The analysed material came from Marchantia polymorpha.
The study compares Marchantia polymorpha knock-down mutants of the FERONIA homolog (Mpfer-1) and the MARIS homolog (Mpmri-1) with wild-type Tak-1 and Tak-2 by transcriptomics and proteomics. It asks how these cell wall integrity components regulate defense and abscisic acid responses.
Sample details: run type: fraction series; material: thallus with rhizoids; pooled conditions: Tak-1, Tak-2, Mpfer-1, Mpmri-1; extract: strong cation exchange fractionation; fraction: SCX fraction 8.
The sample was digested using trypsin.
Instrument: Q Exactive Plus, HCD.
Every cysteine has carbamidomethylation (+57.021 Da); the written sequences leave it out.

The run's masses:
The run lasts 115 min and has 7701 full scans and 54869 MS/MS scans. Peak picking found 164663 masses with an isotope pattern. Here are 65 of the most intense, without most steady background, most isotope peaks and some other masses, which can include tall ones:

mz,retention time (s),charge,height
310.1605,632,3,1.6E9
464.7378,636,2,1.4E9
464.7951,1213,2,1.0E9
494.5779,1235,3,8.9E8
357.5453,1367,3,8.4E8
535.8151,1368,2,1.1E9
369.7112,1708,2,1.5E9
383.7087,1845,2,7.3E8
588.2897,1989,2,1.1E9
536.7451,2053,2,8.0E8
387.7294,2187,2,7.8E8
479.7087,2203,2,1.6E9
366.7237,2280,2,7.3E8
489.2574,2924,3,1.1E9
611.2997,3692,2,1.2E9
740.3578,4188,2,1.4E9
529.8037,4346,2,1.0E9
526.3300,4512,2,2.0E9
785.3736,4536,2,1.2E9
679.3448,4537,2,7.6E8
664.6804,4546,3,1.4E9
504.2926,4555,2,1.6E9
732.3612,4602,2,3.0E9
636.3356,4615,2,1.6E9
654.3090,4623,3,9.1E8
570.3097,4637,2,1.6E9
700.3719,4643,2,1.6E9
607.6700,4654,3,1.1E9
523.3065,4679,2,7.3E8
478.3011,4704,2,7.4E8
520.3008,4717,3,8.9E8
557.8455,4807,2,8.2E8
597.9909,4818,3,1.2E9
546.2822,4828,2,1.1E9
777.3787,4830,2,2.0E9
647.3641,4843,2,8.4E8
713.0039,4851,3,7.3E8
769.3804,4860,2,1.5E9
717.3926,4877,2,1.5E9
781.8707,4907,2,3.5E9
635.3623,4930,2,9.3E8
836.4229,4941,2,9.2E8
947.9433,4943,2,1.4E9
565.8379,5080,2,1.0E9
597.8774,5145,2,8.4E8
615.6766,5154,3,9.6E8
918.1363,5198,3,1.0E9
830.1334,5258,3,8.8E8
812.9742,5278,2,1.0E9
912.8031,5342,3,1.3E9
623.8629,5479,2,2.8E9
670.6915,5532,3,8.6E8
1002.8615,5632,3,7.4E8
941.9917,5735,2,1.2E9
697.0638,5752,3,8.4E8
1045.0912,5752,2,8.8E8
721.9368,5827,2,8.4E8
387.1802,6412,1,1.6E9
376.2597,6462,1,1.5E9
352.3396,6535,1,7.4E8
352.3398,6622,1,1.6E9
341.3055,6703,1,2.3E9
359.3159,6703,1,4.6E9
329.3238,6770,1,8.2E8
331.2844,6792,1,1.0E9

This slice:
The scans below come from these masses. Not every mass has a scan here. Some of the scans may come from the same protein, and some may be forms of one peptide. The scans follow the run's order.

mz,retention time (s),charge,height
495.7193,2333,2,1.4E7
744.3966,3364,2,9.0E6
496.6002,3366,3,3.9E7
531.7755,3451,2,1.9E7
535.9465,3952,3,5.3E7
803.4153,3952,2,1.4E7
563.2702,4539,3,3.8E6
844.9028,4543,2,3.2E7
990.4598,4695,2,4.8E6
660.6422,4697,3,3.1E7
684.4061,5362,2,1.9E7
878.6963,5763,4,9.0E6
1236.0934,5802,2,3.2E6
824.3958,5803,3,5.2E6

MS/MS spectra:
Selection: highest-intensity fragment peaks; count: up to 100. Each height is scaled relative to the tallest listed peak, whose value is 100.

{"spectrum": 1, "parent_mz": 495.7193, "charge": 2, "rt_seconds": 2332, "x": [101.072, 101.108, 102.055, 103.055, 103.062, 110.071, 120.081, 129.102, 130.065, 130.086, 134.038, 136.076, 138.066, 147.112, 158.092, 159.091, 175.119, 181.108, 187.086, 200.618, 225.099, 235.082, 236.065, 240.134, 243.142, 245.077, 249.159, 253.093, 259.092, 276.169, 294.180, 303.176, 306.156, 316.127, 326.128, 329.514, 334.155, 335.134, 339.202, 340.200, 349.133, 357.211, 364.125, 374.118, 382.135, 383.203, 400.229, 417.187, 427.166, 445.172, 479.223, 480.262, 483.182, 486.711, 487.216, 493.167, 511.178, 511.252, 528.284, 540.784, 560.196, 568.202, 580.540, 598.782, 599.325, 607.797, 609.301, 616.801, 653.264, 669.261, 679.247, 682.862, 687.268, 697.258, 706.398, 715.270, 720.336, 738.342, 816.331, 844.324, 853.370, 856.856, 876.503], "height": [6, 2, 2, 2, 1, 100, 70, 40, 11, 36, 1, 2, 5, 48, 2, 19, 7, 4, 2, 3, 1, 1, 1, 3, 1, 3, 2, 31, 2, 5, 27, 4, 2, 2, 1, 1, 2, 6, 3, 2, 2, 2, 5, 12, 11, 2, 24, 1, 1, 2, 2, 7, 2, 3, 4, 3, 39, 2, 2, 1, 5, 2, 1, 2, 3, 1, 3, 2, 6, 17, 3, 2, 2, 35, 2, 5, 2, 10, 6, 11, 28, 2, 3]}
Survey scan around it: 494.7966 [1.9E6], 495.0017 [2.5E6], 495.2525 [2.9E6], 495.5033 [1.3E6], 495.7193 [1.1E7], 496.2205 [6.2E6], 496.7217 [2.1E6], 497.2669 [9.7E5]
Match: HDEEWFK
Match probability: 99%
Could also be: none found
From: a variant or close relative of Light-independent protochlorophyllide reductase subunit B (chlB, P26238)
Peaks accounted for: {"147.112": "y1", "294.180": "y2", "480.262": "y3", "609.301": "y4", "738.342": "y5", "853.370": "y6", "253.093": "b2", "382.135": "b3", "511.178": "b4", "697.258": "b5", "349.133": "b5++", "844.324": "b6", "129.102": "y1-H2O", "130.086": "y1-NH3", "276.169": "y2-H2O", "720.336": "y5-H2O", "235.082": "b2-H2O", "364.125": "b3-H2O", "493.167": "b4-H2O", "679.247": "b5-H2O", "225.099": "a2", "483.182": "a4", "669.261": "a5", "816.331": "a6", "486.711": "precursor-H2O++", "245.077": "int. DE", "259.092": "int. EE", "316.127": "int. EW", "334.155": "int. WF", "374.118": "int. DEE", "445.172": "int. EEW", "560.196": "int. DEEW", "101.108": "Imm-K", "102.055": "Imm-E", "110.071": "Imm-H", "120.081": "Imm-F", "159.091": "Imm-W"}

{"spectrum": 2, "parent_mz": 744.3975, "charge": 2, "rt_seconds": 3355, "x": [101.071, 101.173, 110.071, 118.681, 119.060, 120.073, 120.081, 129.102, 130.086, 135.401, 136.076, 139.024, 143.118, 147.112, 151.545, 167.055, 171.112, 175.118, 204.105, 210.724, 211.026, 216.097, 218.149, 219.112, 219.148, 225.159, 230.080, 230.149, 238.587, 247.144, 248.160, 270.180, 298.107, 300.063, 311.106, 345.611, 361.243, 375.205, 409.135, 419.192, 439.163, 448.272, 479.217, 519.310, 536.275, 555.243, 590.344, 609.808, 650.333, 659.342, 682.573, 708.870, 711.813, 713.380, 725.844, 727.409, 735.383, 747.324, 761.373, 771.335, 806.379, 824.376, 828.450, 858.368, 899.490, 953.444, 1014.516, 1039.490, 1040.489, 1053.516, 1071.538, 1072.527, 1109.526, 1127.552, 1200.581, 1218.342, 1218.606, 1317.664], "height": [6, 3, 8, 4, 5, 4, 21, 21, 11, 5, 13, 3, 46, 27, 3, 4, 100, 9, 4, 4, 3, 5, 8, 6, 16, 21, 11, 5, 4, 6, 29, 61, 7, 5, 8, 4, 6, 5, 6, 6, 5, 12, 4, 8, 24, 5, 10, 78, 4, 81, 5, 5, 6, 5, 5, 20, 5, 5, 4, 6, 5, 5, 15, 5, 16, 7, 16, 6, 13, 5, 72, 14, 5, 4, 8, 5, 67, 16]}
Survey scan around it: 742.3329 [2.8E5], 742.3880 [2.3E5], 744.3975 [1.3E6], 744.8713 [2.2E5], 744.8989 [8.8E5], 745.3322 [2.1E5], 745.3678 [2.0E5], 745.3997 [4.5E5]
Match: AVVFGDATHAASITK
Match probability: 99%
Could also be: none found
From: Light-independent protochlorophyllide reductase subunit B (chlB, P26238)
Peaks accounted for: {"147.112": "y1", "248.160": "y2", "361.243": "y3", "448.272": "y4", "519.310": "y5", "590.344": "y6", "727.409": "y7", "828.450": "y8", "899.490": "y9", "1014.516": "y10", "1071.538": "y11", "536.275": "y11++", "1218.606": "y12", "609.808": "y12++", "1317.664": "y13", "659.342": "y13++", "708.870": "y14++", "171.112": "b2", "270.180": "b3", "761.373": "b8", "1127.552": "b12", "129.102": "y1-H2O", "130.086": "y1-NH3", "230.149": "y2-H2O", "1053.516": "y11-H2O", "1200.581": "y12-H2O", "650.333": "y13-H2O++", "1109.526": "b12-H2O", "143.118": "a2", "735.383": "precursor-H2O++", "219.148": "int. VF-CO", "247.144": "int. VF", "419.192": "int. VFGD", "110.071": "Imm-H", "120.081": "Imm-F"}

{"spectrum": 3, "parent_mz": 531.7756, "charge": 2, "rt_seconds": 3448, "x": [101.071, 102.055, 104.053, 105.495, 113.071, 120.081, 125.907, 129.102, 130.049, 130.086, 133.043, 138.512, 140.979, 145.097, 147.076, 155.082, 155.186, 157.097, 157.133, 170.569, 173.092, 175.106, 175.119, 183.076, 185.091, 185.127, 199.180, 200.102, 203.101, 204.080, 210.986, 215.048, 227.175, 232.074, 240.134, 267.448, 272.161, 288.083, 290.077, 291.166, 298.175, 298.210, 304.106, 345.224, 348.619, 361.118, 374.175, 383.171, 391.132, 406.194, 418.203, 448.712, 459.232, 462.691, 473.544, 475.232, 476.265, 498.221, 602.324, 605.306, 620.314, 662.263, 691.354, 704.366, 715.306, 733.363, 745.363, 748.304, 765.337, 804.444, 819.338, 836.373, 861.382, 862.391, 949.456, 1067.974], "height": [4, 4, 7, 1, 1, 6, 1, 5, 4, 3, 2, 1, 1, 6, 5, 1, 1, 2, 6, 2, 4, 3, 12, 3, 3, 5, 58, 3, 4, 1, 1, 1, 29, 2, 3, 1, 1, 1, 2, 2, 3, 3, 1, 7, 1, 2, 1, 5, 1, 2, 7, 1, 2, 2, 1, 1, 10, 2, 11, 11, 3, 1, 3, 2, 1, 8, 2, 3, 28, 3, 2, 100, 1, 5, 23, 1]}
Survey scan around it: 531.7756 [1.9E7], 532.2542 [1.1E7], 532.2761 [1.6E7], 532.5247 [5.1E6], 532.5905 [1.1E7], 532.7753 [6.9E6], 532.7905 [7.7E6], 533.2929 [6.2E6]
Match: ILACEMGIR
Match probability: 99%
Could also be: none found
From: Light-independent protochlorophyllide reductase subunit B (chlB, P26238)
Peaks accounted for: {"175.119": "y1", "345.224": "y3", "476.265": "y4", "605.306": "y5", "765.337": "y6", "383.171": "y6++", "836.373": "y7", "949.456": "y8", "475.232": "y8++", "227.175": "b2", "298.210": "b3", "459.232": "y4-NH3", "748.304": "y6-NH3", "199.180": "a2", "157.133": "int. LA-CO", "185.127": "int. LA", "204.080": "int. AC-CO", "232.074": "int. AC", "290.077": "int. CE", "361.118": "int. ACE", "102.055": "Imm-E", "104.053": "Imm-M", "133.043": "Imm-C(cam)"}
Looks chimeric with: AQEKEFEMALQDR [z=3] - b2 200.102, y3 418.203, y5 602.324, y6 733.363, b7 862.391

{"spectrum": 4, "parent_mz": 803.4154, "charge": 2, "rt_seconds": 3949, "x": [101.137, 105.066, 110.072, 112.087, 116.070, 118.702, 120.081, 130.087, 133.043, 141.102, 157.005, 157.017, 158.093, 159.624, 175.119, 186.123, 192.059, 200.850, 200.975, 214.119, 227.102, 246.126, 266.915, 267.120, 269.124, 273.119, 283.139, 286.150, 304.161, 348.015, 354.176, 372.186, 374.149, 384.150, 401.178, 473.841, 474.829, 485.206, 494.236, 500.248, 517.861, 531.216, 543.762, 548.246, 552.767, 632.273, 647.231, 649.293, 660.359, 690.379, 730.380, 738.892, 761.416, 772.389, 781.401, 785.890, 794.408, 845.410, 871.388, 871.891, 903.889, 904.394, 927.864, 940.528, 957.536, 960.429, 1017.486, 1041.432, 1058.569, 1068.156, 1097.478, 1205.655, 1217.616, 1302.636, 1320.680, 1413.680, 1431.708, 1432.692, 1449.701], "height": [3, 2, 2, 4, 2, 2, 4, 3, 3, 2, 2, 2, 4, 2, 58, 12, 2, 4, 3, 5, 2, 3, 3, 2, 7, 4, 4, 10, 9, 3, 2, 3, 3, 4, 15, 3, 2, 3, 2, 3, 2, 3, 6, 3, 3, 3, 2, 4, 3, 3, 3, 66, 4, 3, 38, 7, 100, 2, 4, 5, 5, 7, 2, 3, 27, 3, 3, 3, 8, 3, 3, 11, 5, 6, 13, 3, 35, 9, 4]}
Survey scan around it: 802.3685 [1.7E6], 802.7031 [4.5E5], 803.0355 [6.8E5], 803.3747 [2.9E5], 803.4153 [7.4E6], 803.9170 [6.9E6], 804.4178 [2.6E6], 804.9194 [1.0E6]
Match: ERDFTPVTASIVDR
Match probability: 99%
Could also be: none found
From: Light-independent protochlorophyllide reductase subunit B (chlB, P26238)
Peaks accounted for: {"175.119": "y1", "660.359": "y6", "761.416": "y7", "957.536": "y9", "1058.569": "y10", "1205.655": "y11", "1320.680": "y12", "738.892": "y13++", "286.150": "b2", "401.178": "b3", "548.246": "b4", "649.293": "b5", "845.410": "b7", "1017.486": "b9", "552.767": "b10++", "1217.616": "b11", "1431.708": "b13", "158.093": "y1-NH3", "273.119": "y2-NH3", "372.186": "y3-NH3", "730.380": "y13-NH3++", "269.124": "b2-NH3", "384.150": "b3-NH3", "531.216": "b4-NH3", "632.273": "b5-NH3", "500.248": "b9-H2O++", "543.762": "b10-H2O++", "1413.680": "b13-H2O", "794.408": "precursor-H2O++", "112.087": "Imm-R-NH3", "120.081": "Imm-F"}

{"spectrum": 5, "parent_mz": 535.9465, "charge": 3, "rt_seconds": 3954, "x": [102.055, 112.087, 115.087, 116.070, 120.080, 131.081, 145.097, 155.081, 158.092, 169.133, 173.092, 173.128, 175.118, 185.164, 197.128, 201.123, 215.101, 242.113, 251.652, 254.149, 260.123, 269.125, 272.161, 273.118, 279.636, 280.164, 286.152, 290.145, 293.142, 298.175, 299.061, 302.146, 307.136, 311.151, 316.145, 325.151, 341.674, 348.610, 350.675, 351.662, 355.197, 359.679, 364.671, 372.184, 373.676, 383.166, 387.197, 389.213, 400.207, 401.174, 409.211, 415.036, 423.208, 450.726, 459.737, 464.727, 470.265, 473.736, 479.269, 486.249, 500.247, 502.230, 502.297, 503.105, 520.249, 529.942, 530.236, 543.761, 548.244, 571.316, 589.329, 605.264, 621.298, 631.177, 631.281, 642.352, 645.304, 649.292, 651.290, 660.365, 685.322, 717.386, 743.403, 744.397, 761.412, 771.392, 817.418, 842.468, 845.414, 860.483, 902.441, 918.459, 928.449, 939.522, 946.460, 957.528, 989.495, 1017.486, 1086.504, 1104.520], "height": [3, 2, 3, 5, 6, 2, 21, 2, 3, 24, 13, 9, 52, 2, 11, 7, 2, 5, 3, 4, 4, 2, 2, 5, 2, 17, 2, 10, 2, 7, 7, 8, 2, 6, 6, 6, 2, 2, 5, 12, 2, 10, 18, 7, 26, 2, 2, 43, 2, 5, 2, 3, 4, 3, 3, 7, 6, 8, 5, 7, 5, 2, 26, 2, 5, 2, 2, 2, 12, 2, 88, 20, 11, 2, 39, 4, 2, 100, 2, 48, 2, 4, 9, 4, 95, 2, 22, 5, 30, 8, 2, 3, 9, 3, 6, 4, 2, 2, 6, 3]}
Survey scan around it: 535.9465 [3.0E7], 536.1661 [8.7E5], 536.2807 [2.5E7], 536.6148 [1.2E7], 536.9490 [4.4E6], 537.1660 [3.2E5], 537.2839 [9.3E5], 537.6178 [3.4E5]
Same neutral mass as scan 4, in a different charge state and at about the same time. The peaks in common include scan 4's b4, b5, b7, b9, y1, y6, y7 and y9.
Match: ERDFTPVTASIVDR
Match probability: 99%
Could also be: none found
From: Light-independent protochlorophyllide reductase subunit B (chlB, P26238)
Peaks accounted for: {"175.118": "y1", "290.145": "y2", "389.213": "y3", "502.297": "y4", "251.652": "y4++", "589.329": "y5", "660.365": "y6", "761.412": "y7", "860.483": "y8", "957.528": "y9", "479.269": "y9++", "286.152": "b2", "401.174": "b3", "548.244": "b4", "649.292": "b5", "325.151": "b5++", "373.676": "b6++", "845.414": "b7", "423.208": "b7++", "946.460": "b8", "473.736": "b8++", "1017.486": "b9", "1104.520": "b10", "158.092": "y1-NH3", "273.118": "y2-NH3", "372.184": "y3-NH3", "571.316": "y5-H2O", "642.352": "y6-H2O", "743.403": "y7-H2O", "842.468": "y8-H2O", "939.522": "y9-H2O", "470.265": "y9-H2O++", "269.125": "b2-NH3", "383.166": "b3-H2O", "530.236": "b4-H2O", "631.281": "b5-H2O", "316.145": "b5-H2O++", "364.671": "b6-H2O++", "928.449": "b8-H2O", "464.727": "b8-H2O++", "500.247": "b9-H2O++", "543.761": "b10-H2O++", "102.055": "a1", "520.249": "a4", "621.298": "a5", "817.418": "a7", "918.459": "a8", "989.495": "a9", "529.942": "precursor-H2O+++", "145.097": "int. TA-CO", "155.081": "int. TA-H2O", "169.133": "int. PV-CO", "173.092": "int. TA", "173.128": "int. VT-CO", "197.128": "int. PV", "201.123": "int. VT", "215.101": "int. VD", "242.113": "int. TAS-H2O", "254.149": "int. VTA-H2O", "260.123": "int. TAS", "272.161": "int. VTA", "280.164": "int. TPV-H2O", "298.175": "int. TPV", "112.087": "Imm-R-NH3", "120.080": "Imm-F"}

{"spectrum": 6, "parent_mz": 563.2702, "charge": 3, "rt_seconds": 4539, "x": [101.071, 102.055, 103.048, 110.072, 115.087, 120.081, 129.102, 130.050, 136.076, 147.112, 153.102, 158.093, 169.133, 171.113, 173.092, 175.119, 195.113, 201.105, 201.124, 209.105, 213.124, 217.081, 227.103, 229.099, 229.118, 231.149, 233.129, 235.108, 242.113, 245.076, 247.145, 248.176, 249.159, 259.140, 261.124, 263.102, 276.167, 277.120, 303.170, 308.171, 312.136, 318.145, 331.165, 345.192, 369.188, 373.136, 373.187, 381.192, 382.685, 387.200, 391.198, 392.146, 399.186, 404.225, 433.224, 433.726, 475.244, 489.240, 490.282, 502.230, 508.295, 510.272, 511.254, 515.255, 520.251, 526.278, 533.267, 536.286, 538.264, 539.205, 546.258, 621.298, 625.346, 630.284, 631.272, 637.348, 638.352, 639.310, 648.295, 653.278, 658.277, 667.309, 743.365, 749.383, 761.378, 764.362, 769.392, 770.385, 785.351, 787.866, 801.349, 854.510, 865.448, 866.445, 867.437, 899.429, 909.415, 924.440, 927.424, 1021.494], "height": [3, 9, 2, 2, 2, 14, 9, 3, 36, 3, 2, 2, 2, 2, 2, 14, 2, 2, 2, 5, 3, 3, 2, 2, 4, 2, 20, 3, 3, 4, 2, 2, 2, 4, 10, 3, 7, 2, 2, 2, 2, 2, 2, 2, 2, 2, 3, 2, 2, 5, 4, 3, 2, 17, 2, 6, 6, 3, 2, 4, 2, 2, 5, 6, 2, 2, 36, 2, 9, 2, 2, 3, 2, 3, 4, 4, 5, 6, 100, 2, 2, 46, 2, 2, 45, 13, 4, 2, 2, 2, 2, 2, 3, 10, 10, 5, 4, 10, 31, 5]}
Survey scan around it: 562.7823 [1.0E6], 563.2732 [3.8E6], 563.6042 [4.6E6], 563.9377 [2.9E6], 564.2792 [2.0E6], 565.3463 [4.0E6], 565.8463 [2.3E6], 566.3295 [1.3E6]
Match: KFDFEPYIDEQTR
Match probability: 99%
Could also be: none found
From: Light-independent protochlorophyllide reductase subunit B (chlB, P26238)
Peaks accounted for: {"175.119": "y1", "404.225": "y3", "533.267": "y4", "648.295": "y5", "761.378": "y6", "381.192": "y6++", "924.440": "y7", "1021.494": "y8", "511.254": "y8++", "391.198": "b3", "538.264": "b4", "667.309": "b5", "764.362": "b6", "382.685": "b6++", "927.424": "b7", "158.093": "y1-NH3", "387.200": "y3-NH3", "515.255": "y4-H2O", "630.284": "y5-H2O", "631.272": "y5-NH3", "743.365": "y6-H2O", "373.187": "b3-H2O", "520.251": "b4-H2O", "261.124": "b4-NH3++", "909.415": "b7-H2O", "248.176": "a2", "510.272": "a4", "639.310": "a5", "899.429": "a7", "201.124": "int. ID-CO", "217.081": "int. DE-CO", "227.103": "int. EP", "229.118": "int. ID", "235.108": "int. FD-CO", "245.076": "int. DE", "263.102": "int. FD", "277.120": "int. FE", "373.136": "int. DEQ", "392.146": "int. DFE", "101.071": "Imm-Q", "102.055": "Imm-E", "120.081": "Imm-F", "136.076": "Imm-Y"}

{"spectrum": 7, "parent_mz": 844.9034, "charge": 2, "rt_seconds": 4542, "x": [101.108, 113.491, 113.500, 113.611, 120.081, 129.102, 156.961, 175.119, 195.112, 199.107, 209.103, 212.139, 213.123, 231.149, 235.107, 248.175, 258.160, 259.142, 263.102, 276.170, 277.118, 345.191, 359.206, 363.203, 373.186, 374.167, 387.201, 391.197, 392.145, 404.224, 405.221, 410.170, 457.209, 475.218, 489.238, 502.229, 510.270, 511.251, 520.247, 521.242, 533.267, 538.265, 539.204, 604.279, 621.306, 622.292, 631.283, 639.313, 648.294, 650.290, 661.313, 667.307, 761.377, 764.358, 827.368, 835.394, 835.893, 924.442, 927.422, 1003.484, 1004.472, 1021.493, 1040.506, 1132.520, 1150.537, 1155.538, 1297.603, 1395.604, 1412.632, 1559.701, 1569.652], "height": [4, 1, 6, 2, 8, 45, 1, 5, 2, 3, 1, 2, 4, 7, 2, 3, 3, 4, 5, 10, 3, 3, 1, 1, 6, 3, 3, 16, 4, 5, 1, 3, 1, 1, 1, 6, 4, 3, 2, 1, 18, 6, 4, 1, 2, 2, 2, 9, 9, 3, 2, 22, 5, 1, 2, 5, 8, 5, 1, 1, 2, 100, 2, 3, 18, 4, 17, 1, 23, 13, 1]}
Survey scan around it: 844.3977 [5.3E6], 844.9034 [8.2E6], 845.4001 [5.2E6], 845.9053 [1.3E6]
Match: KFDFEPYIDEQTR at M+1
Match probability: 99%
Could also be: none found
From: Light-independent protochlorophyllide reductase subunit B (chlB, P26238)
Peaks accounted for: {"175.119": "y1", "404.224": "y3", "533.267": "y4", "648.294": "y5", "761.377": "y6", "924.442": "y7", "1021.493": "y8", "511.251": "y8++", "1150.537": "y9", "1297.603": "y10", "1559.701": "y12", "276.170": "b2", "391.197": "b3", "538.265": "b4", "667.307": "b5", "764.358": "b6", "927.422": "b7", "1040.506": "b8", "1155.538": "b9", "1412.632": "b11", "387.201": "y3-NH3", "1003.484": "y8-H2O", "1004.472": "y8-NH3", "1132.520": "y9-H2O", "258.160": "b2-H2O", "259.142": "b2-NH3", "373.186": "b3-H2O", "374.167": "b3-NH3", "521.242": "b4-NH3", "1395.604": "b11-NH3", "101.108": "a1", "248.175": "a2", "363.203": "a3", "510.270": "a4", "639.313": "a5", "835.394": "precursor-H2O++", "835.893": "precursor-NH3++", "235.107": "int. FD-CO", "263.102": "int. FD", "277.118": "int. FE", "392.145": "int. DFE", "410.170": "int. FDF", "120.081": "Imm-F"}

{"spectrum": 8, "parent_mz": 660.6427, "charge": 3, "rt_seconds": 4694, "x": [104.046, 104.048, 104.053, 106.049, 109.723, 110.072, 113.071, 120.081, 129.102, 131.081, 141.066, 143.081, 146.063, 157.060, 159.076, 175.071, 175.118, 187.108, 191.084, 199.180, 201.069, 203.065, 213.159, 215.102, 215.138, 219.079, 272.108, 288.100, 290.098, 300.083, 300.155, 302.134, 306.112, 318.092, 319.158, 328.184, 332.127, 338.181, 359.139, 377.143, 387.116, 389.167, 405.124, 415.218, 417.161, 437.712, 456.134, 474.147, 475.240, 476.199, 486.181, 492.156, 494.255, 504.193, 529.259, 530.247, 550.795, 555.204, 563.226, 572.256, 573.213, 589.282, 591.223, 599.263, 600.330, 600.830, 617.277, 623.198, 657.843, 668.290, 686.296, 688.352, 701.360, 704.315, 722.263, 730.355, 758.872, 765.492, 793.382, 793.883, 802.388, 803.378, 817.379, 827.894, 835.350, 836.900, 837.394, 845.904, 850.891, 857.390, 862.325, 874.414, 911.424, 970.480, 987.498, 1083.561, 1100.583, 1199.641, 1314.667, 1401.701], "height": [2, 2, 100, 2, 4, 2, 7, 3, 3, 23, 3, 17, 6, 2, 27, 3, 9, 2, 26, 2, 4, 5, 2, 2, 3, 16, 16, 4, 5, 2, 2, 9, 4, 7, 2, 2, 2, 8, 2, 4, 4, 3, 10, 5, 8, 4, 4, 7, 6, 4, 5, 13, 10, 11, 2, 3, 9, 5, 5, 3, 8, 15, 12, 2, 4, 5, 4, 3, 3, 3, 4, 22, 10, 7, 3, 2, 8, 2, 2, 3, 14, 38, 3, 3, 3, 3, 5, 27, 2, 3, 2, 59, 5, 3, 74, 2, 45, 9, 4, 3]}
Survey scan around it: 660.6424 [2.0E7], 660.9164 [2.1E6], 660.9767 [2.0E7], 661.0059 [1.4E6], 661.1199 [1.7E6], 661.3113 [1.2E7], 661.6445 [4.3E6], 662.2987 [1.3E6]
Match: ASMSSDSDVILADVNHYR
Match probability: 99%
Could also be: none found
From: Light-independent protochlorophyllide reductase subunit B (chlB, P26238)
Peaks accounted for: {"175.118": "y1", "338.181": "y2", "475.240": "y3", "589.282": "y4", "688.352": "y5", "803.378": "y6", "874.414": "y7", "437.712": "y7++", "987.498": "y8", "494.255": "y8++", "1100.583": "y9", "550.795": "y9++", "1199.641": "y10", "600.330": "y10++", "1314.667": "y11", "657.843": "y11++", "1401.701": "y12", "701.360": "y12++", "758.872": "y13++", "802.388": "y14++", "845.904": "y15++", "911.424": "y16++", "159.076": "b2", "572.256": "y4-NH3", "857.390": "y7-NH3", "970.480": "y8-NH3", "1083.561": "y9-NH3", "793.382": "y14-H2O++", "836.900": "y15-H2O++", "837.394": "y15-NH3++", "141.066": "b2-H2O", "272.108": "b3-H2O", "359.139": "b4-H2O", "862.325": "b9-H2O", "131.081": "a2", "157.060": "int. SS-H2O", "175.071": "int. SS", "187.108": "int. DV-CO", "191.084": "int. SM-CO", "201.069": "int. SM-H2O", "203.065": "int. SD", "213.159": "int. VI", "215.102": "int. DV", "219.079": "int. SM", "288.100": "int. SMS-H2O", "290.098": "int. SSD", "300.083": "int. DSD-H2O", "300.155": "int. LAD", "302.134": "int. SDV", "306.112": "int. SMS", "318.092": "int. DSD", "328.184": "int. DVI", "405.124": "int. SDSD", "415.218": "int. SDVI", "417.161": "int. DSDV", "104.053": "Imm-M", "110.072": "Imm-H", "600.830": "y10++ isotope", "793.883": "y14-H2O++ isotope"}

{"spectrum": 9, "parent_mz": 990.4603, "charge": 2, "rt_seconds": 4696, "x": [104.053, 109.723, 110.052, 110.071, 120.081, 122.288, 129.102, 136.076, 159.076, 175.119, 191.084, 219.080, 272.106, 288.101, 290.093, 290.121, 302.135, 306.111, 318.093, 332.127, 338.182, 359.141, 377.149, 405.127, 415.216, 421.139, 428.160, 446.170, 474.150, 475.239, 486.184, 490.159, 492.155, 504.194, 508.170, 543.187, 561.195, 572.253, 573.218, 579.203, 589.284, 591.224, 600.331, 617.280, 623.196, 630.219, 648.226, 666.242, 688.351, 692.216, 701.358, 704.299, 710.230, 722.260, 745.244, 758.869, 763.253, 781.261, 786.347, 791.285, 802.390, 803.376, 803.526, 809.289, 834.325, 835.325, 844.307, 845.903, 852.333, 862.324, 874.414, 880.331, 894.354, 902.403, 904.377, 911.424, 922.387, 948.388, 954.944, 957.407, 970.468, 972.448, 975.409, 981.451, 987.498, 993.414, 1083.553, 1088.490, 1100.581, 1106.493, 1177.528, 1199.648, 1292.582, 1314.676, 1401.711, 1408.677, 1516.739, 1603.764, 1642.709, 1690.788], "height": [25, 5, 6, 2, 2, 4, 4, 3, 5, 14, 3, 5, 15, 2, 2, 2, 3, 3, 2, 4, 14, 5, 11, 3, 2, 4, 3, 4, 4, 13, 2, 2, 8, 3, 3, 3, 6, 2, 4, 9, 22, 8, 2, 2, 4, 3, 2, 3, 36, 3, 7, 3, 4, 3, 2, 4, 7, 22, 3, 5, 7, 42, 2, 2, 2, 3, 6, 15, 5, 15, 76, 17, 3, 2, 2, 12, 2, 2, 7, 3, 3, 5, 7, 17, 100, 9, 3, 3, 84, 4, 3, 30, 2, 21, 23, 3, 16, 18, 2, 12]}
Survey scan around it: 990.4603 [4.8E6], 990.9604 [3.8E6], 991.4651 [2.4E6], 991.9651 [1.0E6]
Same neutral mass as scan 8, in a different charge state and at about the same time. The peaks in common include that scan's y10++, y11, y12, y12++, y13++, y14++, y15++ and y16++.
Match: ASMSSDSDVILADVNHYR
Match probability: 99%
Could also be: none found
From: Light-independent protochlorophyllide reductase subunit B (chlB, P26238)
Peaks accounted for: {"175.119": "y1", "338.182": "y2", "475.239": "y3", "589.284": "y4", "688.351": "y5", "803.376": "y6", "874.414": "y7", "987.498": "y8", "1100.581": "y9", "1199.648": "y10", "600.331": "y10++", "1314.676": "y11", "1401.711": "y12", "701.358": "y12++", "1516.739": "y13", "758.869": "y13++", "1603.764": "y14", "802.390": "y14++", "1690.788": "y15", "845.903": "y15++", "911.424": "y16++", "954.944": "y17++", "159.076": "b2", "290.121": "b3", "377.149": "b4", "579.203": "b6", "666.242": "b7", "781.261": "b8", "880.331": "b9", "993.414": "b10", "1106.493": "b11", "1177.528": "b12", "1292.582": "b13", "1642.709": "b16", "572.253": "y4-NH3", "786.347": "y6-NH3", "970.468": "y8-NH3", "1083.553": "y9-NH3", "272.106": "b3-H2O", "359.141": "b4-H2O", "446.170": "b5-H2O", "561.195": "b6-H2O", "648.226": "b7-H2O", "763.253": "b8-H2O", "862.324": "b9-H2O", "975.409": "b10-H2O", "1088.490": "b11-H2O", "852.333": "a9", "981.451": "precursor-H2O++", "191.084": "int. SM-CO", "219.080": "int. SM", "288.101": "int. SMS-H2O", "302.135": "int. SDV", "306.111": "int. SMS", "318.093": "int. DSD", "405.127": "int. SDSD", "415.216": "int. SDVI", "421.139": "int. MSSD", "104.053": "Imm-M", "110.071": "Imm-H", "136.076": "Imm-Y"}

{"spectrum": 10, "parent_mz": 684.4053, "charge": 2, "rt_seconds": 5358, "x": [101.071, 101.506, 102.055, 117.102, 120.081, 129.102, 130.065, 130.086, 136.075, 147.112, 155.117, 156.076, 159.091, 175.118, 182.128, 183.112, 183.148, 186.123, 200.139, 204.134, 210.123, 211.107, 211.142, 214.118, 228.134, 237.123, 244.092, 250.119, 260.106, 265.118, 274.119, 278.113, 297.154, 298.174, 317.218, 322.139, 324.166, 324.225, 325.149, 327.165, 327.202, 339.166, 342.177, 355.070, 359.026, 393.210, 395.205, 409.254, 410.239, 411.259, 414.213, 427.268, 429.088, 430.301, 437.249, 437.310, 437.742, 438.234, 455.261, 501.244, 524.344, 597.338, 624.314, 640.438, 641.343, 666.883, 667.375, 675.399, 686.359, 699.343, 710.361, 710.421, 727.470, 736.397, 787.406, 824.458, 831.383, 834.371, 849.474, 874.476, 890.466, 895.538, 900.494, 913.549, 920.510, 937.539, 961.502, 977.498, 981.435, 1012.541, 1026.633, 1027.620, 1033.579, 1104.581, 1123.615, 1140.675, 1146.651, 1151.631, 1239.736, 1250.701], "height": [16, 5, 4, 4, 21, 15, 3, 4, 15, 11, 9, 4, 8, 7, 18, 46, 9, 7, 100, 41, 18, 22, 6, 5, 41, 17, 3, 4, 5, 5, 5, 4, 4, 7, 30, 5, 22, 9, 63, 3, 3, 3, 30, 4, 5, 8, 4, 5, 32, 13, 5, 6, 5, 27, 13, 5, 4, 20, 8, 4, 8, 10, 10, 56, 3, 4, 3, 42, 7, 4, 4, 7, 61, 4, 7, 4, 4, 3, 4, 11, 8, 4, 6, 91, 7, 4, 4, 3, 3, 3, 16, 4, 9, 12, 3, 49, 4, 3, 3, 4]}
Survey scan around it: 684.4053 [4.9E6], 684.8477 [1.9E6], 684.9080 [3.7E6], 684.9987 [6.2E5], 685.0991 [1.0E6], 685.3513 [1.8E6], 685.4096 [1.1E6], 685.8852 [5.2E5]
Match: QVNIWSPILLGK
Match probability: 99%
Could also be: none found
From: Light-independent protochlorophyllide reductase subunit B (chlB, P26238)
Peaks accounted for: {"147.112": "y1", "204.134": "y2", "317.218": "y3", "430.301": "y4", "640.438": "y6", "727.470": "y7", "913.549": "y8", "1026.633": "y9", "1140.675": "y10", "1239.736": "y11", "228.134": "b2", "342.177": "b3", "455.261": "b4", "641.343": "b5", "129.102": "y1-H2O", "130.086": "y1-NH3", "186.123": "y2-H2O", "895.538": "y8-H2O", "210.123": "b2-H2O", "211.107": "b2-NH3", "324.166": "b3-H2O", "325.149": "b3-NH3", "437.249": "b4-H2O", "438.234": "b4-NH3", "624.314": "b5-NH3", "710.361": "b6-H2O", "1033.579": "b9-H2O", "101.071": "a1", "200.139": "a2", "427.268": "a4", "675.399": "precursor-H2O++", "183.148": "int. PI-CO", "211.142": "int. PI", "214.118": "int. VN", "274.119": "int. WS", "298.174": "int. SPI", "324.225": "int. PIL", "327.202": "int. VNI", "411.259": "int. SPIL", "414.213": "int. NIW", "437.310": "int. PILL", "501.244": "int. NIWS", "159.091": "Imm-W"}

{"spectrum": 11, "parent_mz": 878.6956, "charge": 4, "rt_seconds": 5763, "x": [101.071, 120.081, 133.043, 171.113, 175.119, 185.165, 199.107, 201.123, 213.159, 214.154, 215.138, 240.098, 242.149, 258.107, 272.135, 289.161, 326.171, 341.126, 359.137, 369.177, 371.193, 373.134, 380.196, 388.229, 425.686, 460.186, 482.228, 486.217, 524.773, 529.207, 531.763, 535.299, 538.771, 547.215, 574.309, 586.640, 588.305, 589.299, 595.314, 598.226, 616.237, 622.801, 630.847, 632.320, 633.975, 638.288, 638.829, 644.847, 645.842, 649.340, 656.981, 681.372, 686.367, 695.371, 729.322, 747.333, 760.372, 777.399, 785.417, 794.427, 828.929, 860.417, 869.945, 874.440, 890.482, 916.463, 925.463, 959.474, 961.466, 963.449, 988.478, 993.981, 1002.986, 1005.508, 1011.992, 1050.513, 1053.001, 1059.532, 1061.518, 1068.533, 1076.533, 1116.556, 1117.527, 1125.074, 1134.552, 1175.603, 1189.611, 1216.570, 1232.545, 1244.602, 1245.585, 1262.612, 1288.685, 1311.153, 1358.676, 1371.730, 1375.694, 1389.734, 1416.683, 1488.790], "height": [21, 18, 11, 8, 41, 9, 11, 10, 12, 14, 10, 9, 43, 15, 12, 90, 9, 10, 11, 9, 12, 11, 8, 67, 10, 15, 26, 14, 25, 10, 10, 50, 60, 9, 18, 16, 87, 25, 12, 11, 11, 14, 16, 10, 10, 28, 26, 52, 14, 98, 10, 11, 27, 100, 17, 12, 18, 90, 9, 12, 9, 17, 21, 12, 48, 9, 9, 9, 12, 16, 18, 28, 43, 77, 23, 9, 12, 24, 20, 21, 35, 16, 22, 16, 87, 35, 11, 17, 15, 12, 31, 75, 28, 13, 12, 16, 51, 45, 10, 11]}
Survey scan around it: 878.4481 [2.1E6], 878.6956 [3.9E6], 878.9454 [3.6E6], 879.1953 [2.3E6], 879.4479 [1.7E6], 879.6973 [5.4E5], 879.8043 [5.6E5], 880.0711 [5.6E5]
Match: DKQEHPDLIVLTPTCTSSILQEDLQNFVNR at M+1
Match probability: 98%
Could also be: none found
From: Light-independent protochlorophyllide reductase subunit B (chlB, P26238)
Peaks accounted for: {"175.119": "y1", "289.161": "y2", "388.229": "y3", "535.299": "y4", "649.340": "y5", "777.399": "y6", "890.482": "y7", "1005.508": "y8", "1134.552": "y9", "1262.612": "y10", "1375.694": "y11", "1488.790": "y12", "1061.518": "y18++", "638.288": "b5", "425.686": "b7++", "963.449": "b8", "482.228": "b8++", "1076.533": "b9", "538.771": "b9++", "1175.603": "b10", "588.305": "b10++", "1288.685": "b11", "644.847": "b11++", "1389.734": "b12", "695.371": "b12++", "794.427": "b14++", "874.440": "b15++", "1011.992": "b18++", "1068.533": "b19++", "1125.074": "b20++", "272.135": "y2-NH3", "632.320": "y5-NH3", "760.372": "y6-NH3", "988.478": "y8-NH3", "1117.527": "y9-NH3", "1244.602": "y10-H2O", "1245.585": "y10-NH3", "622.801": "y10-H2O++", "1358.676": "y11-NH3", "1053.001": "y18-NH3++", "1371.730": "b12-H2O", "686.367": "b12-H2O++", "785.417": "b14-H2O++", "959.474": "b17-H2O++", "1002.986": "b18-H2O++", "171.113": "int. TP-CO", "185.165": "int. IV-CO", "199.107": "int. TP", "201.123": "int. SI", "213.159": "int. IV", "214.154": "int. LQ-CO", "215.138": "int. LT", "240.098": "int. QE-H2O", "242.149": "int. LQ", "258.107": "int. QE", "326.171": "int. PDL", "341.126": "int. PTC-H2O", "359.137": "int. PTC", "371.193": "int. LQE", "373.134": "int. QED", "460.186": "int. TPTC", "486.217": "int. LQED", "547.215": "int. PTCTS", "101.071": "Imm-Q", "120.081": "Imm-F", "133.043": "Imm-C(cam)"}

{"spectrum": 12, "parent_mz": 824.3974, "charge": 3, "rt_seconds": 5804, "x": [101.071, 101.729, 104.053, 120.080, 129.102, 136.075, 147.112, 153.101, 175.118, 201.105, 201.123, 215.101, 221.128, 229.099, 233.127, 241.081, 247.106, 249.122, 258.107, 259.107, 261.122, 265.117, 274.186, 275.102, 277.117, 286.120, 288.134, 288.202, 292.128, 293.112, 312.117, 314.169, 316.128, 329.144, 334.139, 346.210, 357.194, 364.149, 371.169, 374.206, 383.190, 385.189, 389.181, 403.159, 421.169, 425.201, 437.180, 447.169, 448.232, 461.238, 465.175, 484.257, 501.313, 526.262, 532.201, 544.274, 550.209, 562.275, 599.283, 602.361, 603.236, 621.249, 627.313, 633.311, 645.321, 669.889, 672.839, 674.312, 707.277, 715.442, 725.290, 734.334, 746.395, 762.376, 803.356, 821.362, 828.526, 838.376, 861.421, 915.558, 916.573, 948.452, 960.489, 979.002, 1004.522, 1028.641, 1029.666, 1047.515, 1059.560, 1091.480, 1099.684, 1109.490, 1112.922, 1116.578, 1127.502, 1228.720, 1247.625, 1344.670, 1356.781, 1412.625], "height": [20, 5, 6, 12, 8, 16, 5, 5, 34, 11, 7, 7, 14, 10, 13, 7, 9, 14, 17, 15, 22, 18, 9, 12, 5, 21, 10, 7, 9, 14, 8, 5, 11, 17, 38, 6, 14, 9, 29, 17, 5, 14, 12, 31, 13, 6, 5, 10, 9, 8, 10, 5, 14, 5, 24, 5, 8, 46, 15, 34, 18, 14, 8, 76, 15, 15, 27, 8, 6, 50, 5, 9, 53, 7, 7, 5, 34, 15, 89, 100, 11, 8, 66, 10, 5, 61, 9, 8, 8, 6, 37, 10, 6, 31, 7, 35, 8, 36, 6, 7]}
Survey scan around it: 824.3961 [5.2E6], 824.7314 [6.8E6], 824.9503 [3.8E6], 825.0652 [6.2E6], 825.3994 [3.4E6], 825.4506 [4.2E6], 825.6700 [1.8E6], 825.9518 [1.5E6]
Match: EFGMPYISTTPMGVVDIANCIR
Match probability: 99%
Could also be: none found
From: a variant or close relative of Light-independent protochlorophyllide reductase subunit B (chlB, P26238)
Peaks accounted for: {"175.118": "y1", "288.202": "y2", "448.232": "y3", "562.275": "y4", "633.311": "y5", "746.395": "y6", "861.421": "y7", "960.489": "y8", "1059.560": "y9", "1116.578": "y10", "1247.625": "y11", "1344.670": "y12", "672.839": "y12++", "277.117": "b2", "334.139": "b3", "465.175": "b4", "725.290": "b6", "838.376": "b7", "1127.502": "b10", "1412.625": "b13", "259.107": "b2-H2O", "316.128": "b3-H2O", "447.169": "b4-H2O", "707.277": "b6-H2O", "1109.490": "b10-H2O", "249.122": "a2", "286.120": "int. GMP", "288.134": "int. MGV", "314.169": "int. VVD", "374.206": "int. PYI", "385.189": "int. PMGV", "461.238": "int. PYIS", "484.257": "int. PMGVV", "599.283": "int. PMGVVD", "104.053": "Imm-M", "120.080": "Imm-F", "136.075": "Imm-Y"}
Looks chimeric with: EYQEALSLLTNLVR [z=2] - y2 274.186, b2 293.112, b3 421.169, y4 501.313, b4 550.209, y5 602.361, b5 621.249, y6 715.442, b6 734.334, b7 821.362, y7 828.526, y8 915.558, y9 1028.641, y10 1099.684, y11 1228.720, y12 1356.781

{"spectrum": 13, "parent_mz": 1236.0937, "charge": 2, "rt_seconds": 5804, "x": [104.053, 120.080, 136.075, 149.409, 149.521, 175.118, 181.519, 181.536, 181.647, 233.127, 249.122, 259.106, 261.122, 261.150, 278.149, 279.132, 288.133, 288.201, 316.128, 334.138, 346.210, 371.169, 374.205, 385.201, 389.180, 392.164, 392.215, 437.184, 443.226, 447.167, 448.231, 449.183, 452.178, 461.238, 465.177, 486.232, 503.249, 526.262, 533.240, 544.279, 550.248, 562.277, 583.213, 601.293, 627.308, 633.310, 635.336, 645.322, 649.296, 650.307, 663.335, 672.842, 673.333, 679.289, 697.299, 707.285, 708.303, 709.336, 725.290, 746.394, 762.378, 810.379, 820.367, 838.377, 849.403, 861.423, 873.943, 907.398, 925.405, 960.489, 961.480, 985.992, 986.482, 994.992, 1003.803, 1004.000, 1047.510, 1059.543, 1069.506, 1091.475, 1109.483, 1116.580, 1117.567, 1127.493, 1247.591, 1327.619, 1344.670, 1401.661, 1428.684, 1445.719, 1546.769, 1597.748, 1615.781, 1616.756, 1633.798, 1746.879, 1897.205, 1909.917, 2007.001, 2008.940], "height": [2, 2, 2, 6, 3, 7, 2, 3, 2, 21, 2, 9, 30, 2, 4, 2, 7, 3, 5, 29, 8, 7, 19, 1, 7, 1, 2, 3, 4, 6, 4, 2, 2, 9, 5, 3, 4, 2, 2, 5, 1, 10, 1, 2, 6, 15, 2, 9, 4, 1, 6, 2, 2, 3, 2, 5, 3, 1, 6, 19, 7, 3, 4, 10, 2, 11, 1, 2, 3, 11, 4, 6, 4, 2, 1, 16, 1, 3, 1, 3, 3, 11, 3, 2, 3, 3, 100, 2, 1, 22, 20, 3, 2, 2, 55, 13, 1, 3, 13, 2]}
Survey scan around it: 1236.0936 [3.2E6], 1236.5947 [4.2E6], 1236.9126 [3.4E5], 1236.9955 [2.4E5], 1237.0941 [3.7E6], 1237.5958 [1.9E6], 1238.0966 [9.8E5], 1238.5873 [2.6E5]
The same neutral mass as scan 12, at another charge and at about the same time. Shared peaks include that scan's y5, y6, y7, y8, y9, y10, y12 and y12++.
Match: EFGMPYISTTPMGVVDIANCIR
Match probability: 99%
Could also be: none found
From: a variant or close relative of Light-independent protochlorophyllide reductase subunit B (chlB, P26238)
Peaks accounted for: {"175.118": "y1", "288.201": "y2", "448.231": "y3", "562.277": "y4", "633.310": "y5", "746.394": "y6", "861.423": "y7", "960.489": "y8", "1059.543": "y9", "1116.580": "y10", "1344.670": "y12", "672.842": "y12++", "1445.719": "y13", "1546.769": "y14", "1633.798": "y15", "1746.879": "y16", "873.943": "y16++", "2007.001": "y18", "1004.000": "y18++", "334.138": "b3", "465.177": "b4", "725.290": "b6", "838.377": "b7", "925.405": "b8", "1127.493": "b10", "1909.917": "b18", "1428.684": "y13-NH3", "1615.781": "y15-H2O", "1616.756": "y15-NH3", "994.992": "y18-H2O++", "259.106": "b2-H2O", "316.128": "b3-H2O", "447.167": "b4-H2O", "707.285": "b6-H2O", "820.367": "b7-H2O", "907.398": "b8-H2O", "1109.483": "b10-H2O", "249.122": "a2", "437.184": "a4", "697.299": "a6", "810.379": "a7", "233.127": "int. PY-CO", "261.122": "int. PY", "374.205": "int. PYI", "392.164": "int. MPY", "449.183": "int. GMPY", "461.238": "int. PYIS", "663.335": "int. PYISTT", "104.053": "Imm-M", "120.080": "Imm-F", "136.075": "Imm-Y"}

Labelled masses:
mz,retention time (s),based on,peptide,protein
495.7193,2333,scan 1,HDEEWFK,a variant or close relative of chlB
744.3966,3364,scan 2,AVVFGDATHAASITK,chlB
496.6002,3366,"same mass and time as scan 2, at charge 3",AVVFGDATHAASITK,chlB
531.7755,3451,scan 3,ILACEMGIR,chlB
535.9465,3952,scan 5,ERDFTPVTASIVDR,chlB
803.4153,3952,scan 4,ERDFTPVTASIVDR,chlB
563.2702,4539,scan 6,KFDFEPYIDEQTR,chlB
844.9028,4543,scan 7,KFDFEPYIDEQTR at M+1,chlB
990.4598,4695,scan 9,ASMSSDSDVILADVNHYR,chlB
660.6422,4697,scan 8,ASMSSDSDVILADVNHYR,chlB
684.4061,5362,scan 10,QVNIWSPILLGK,chlB
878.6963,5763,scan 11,DKQEHPDLIVLTPTCTSSILQEDLQNFVNR at M+1,chlB
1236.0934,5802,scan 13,EFGMPYISTTPMGVVDIANCIR,a variant or close relative of chlB
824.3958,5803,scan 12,EFGMPYISTTPMGVVDIANCIR,a variant or close relative of chlB

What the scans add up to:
- Scans 1, 2, 3, 4, 5, 6, 7, 8, 9, 10, 11, 12 and 13: 9 peptides of Light-independent protochlorophyllide reductase subunit B (chlB, P26238) or of its close relatives.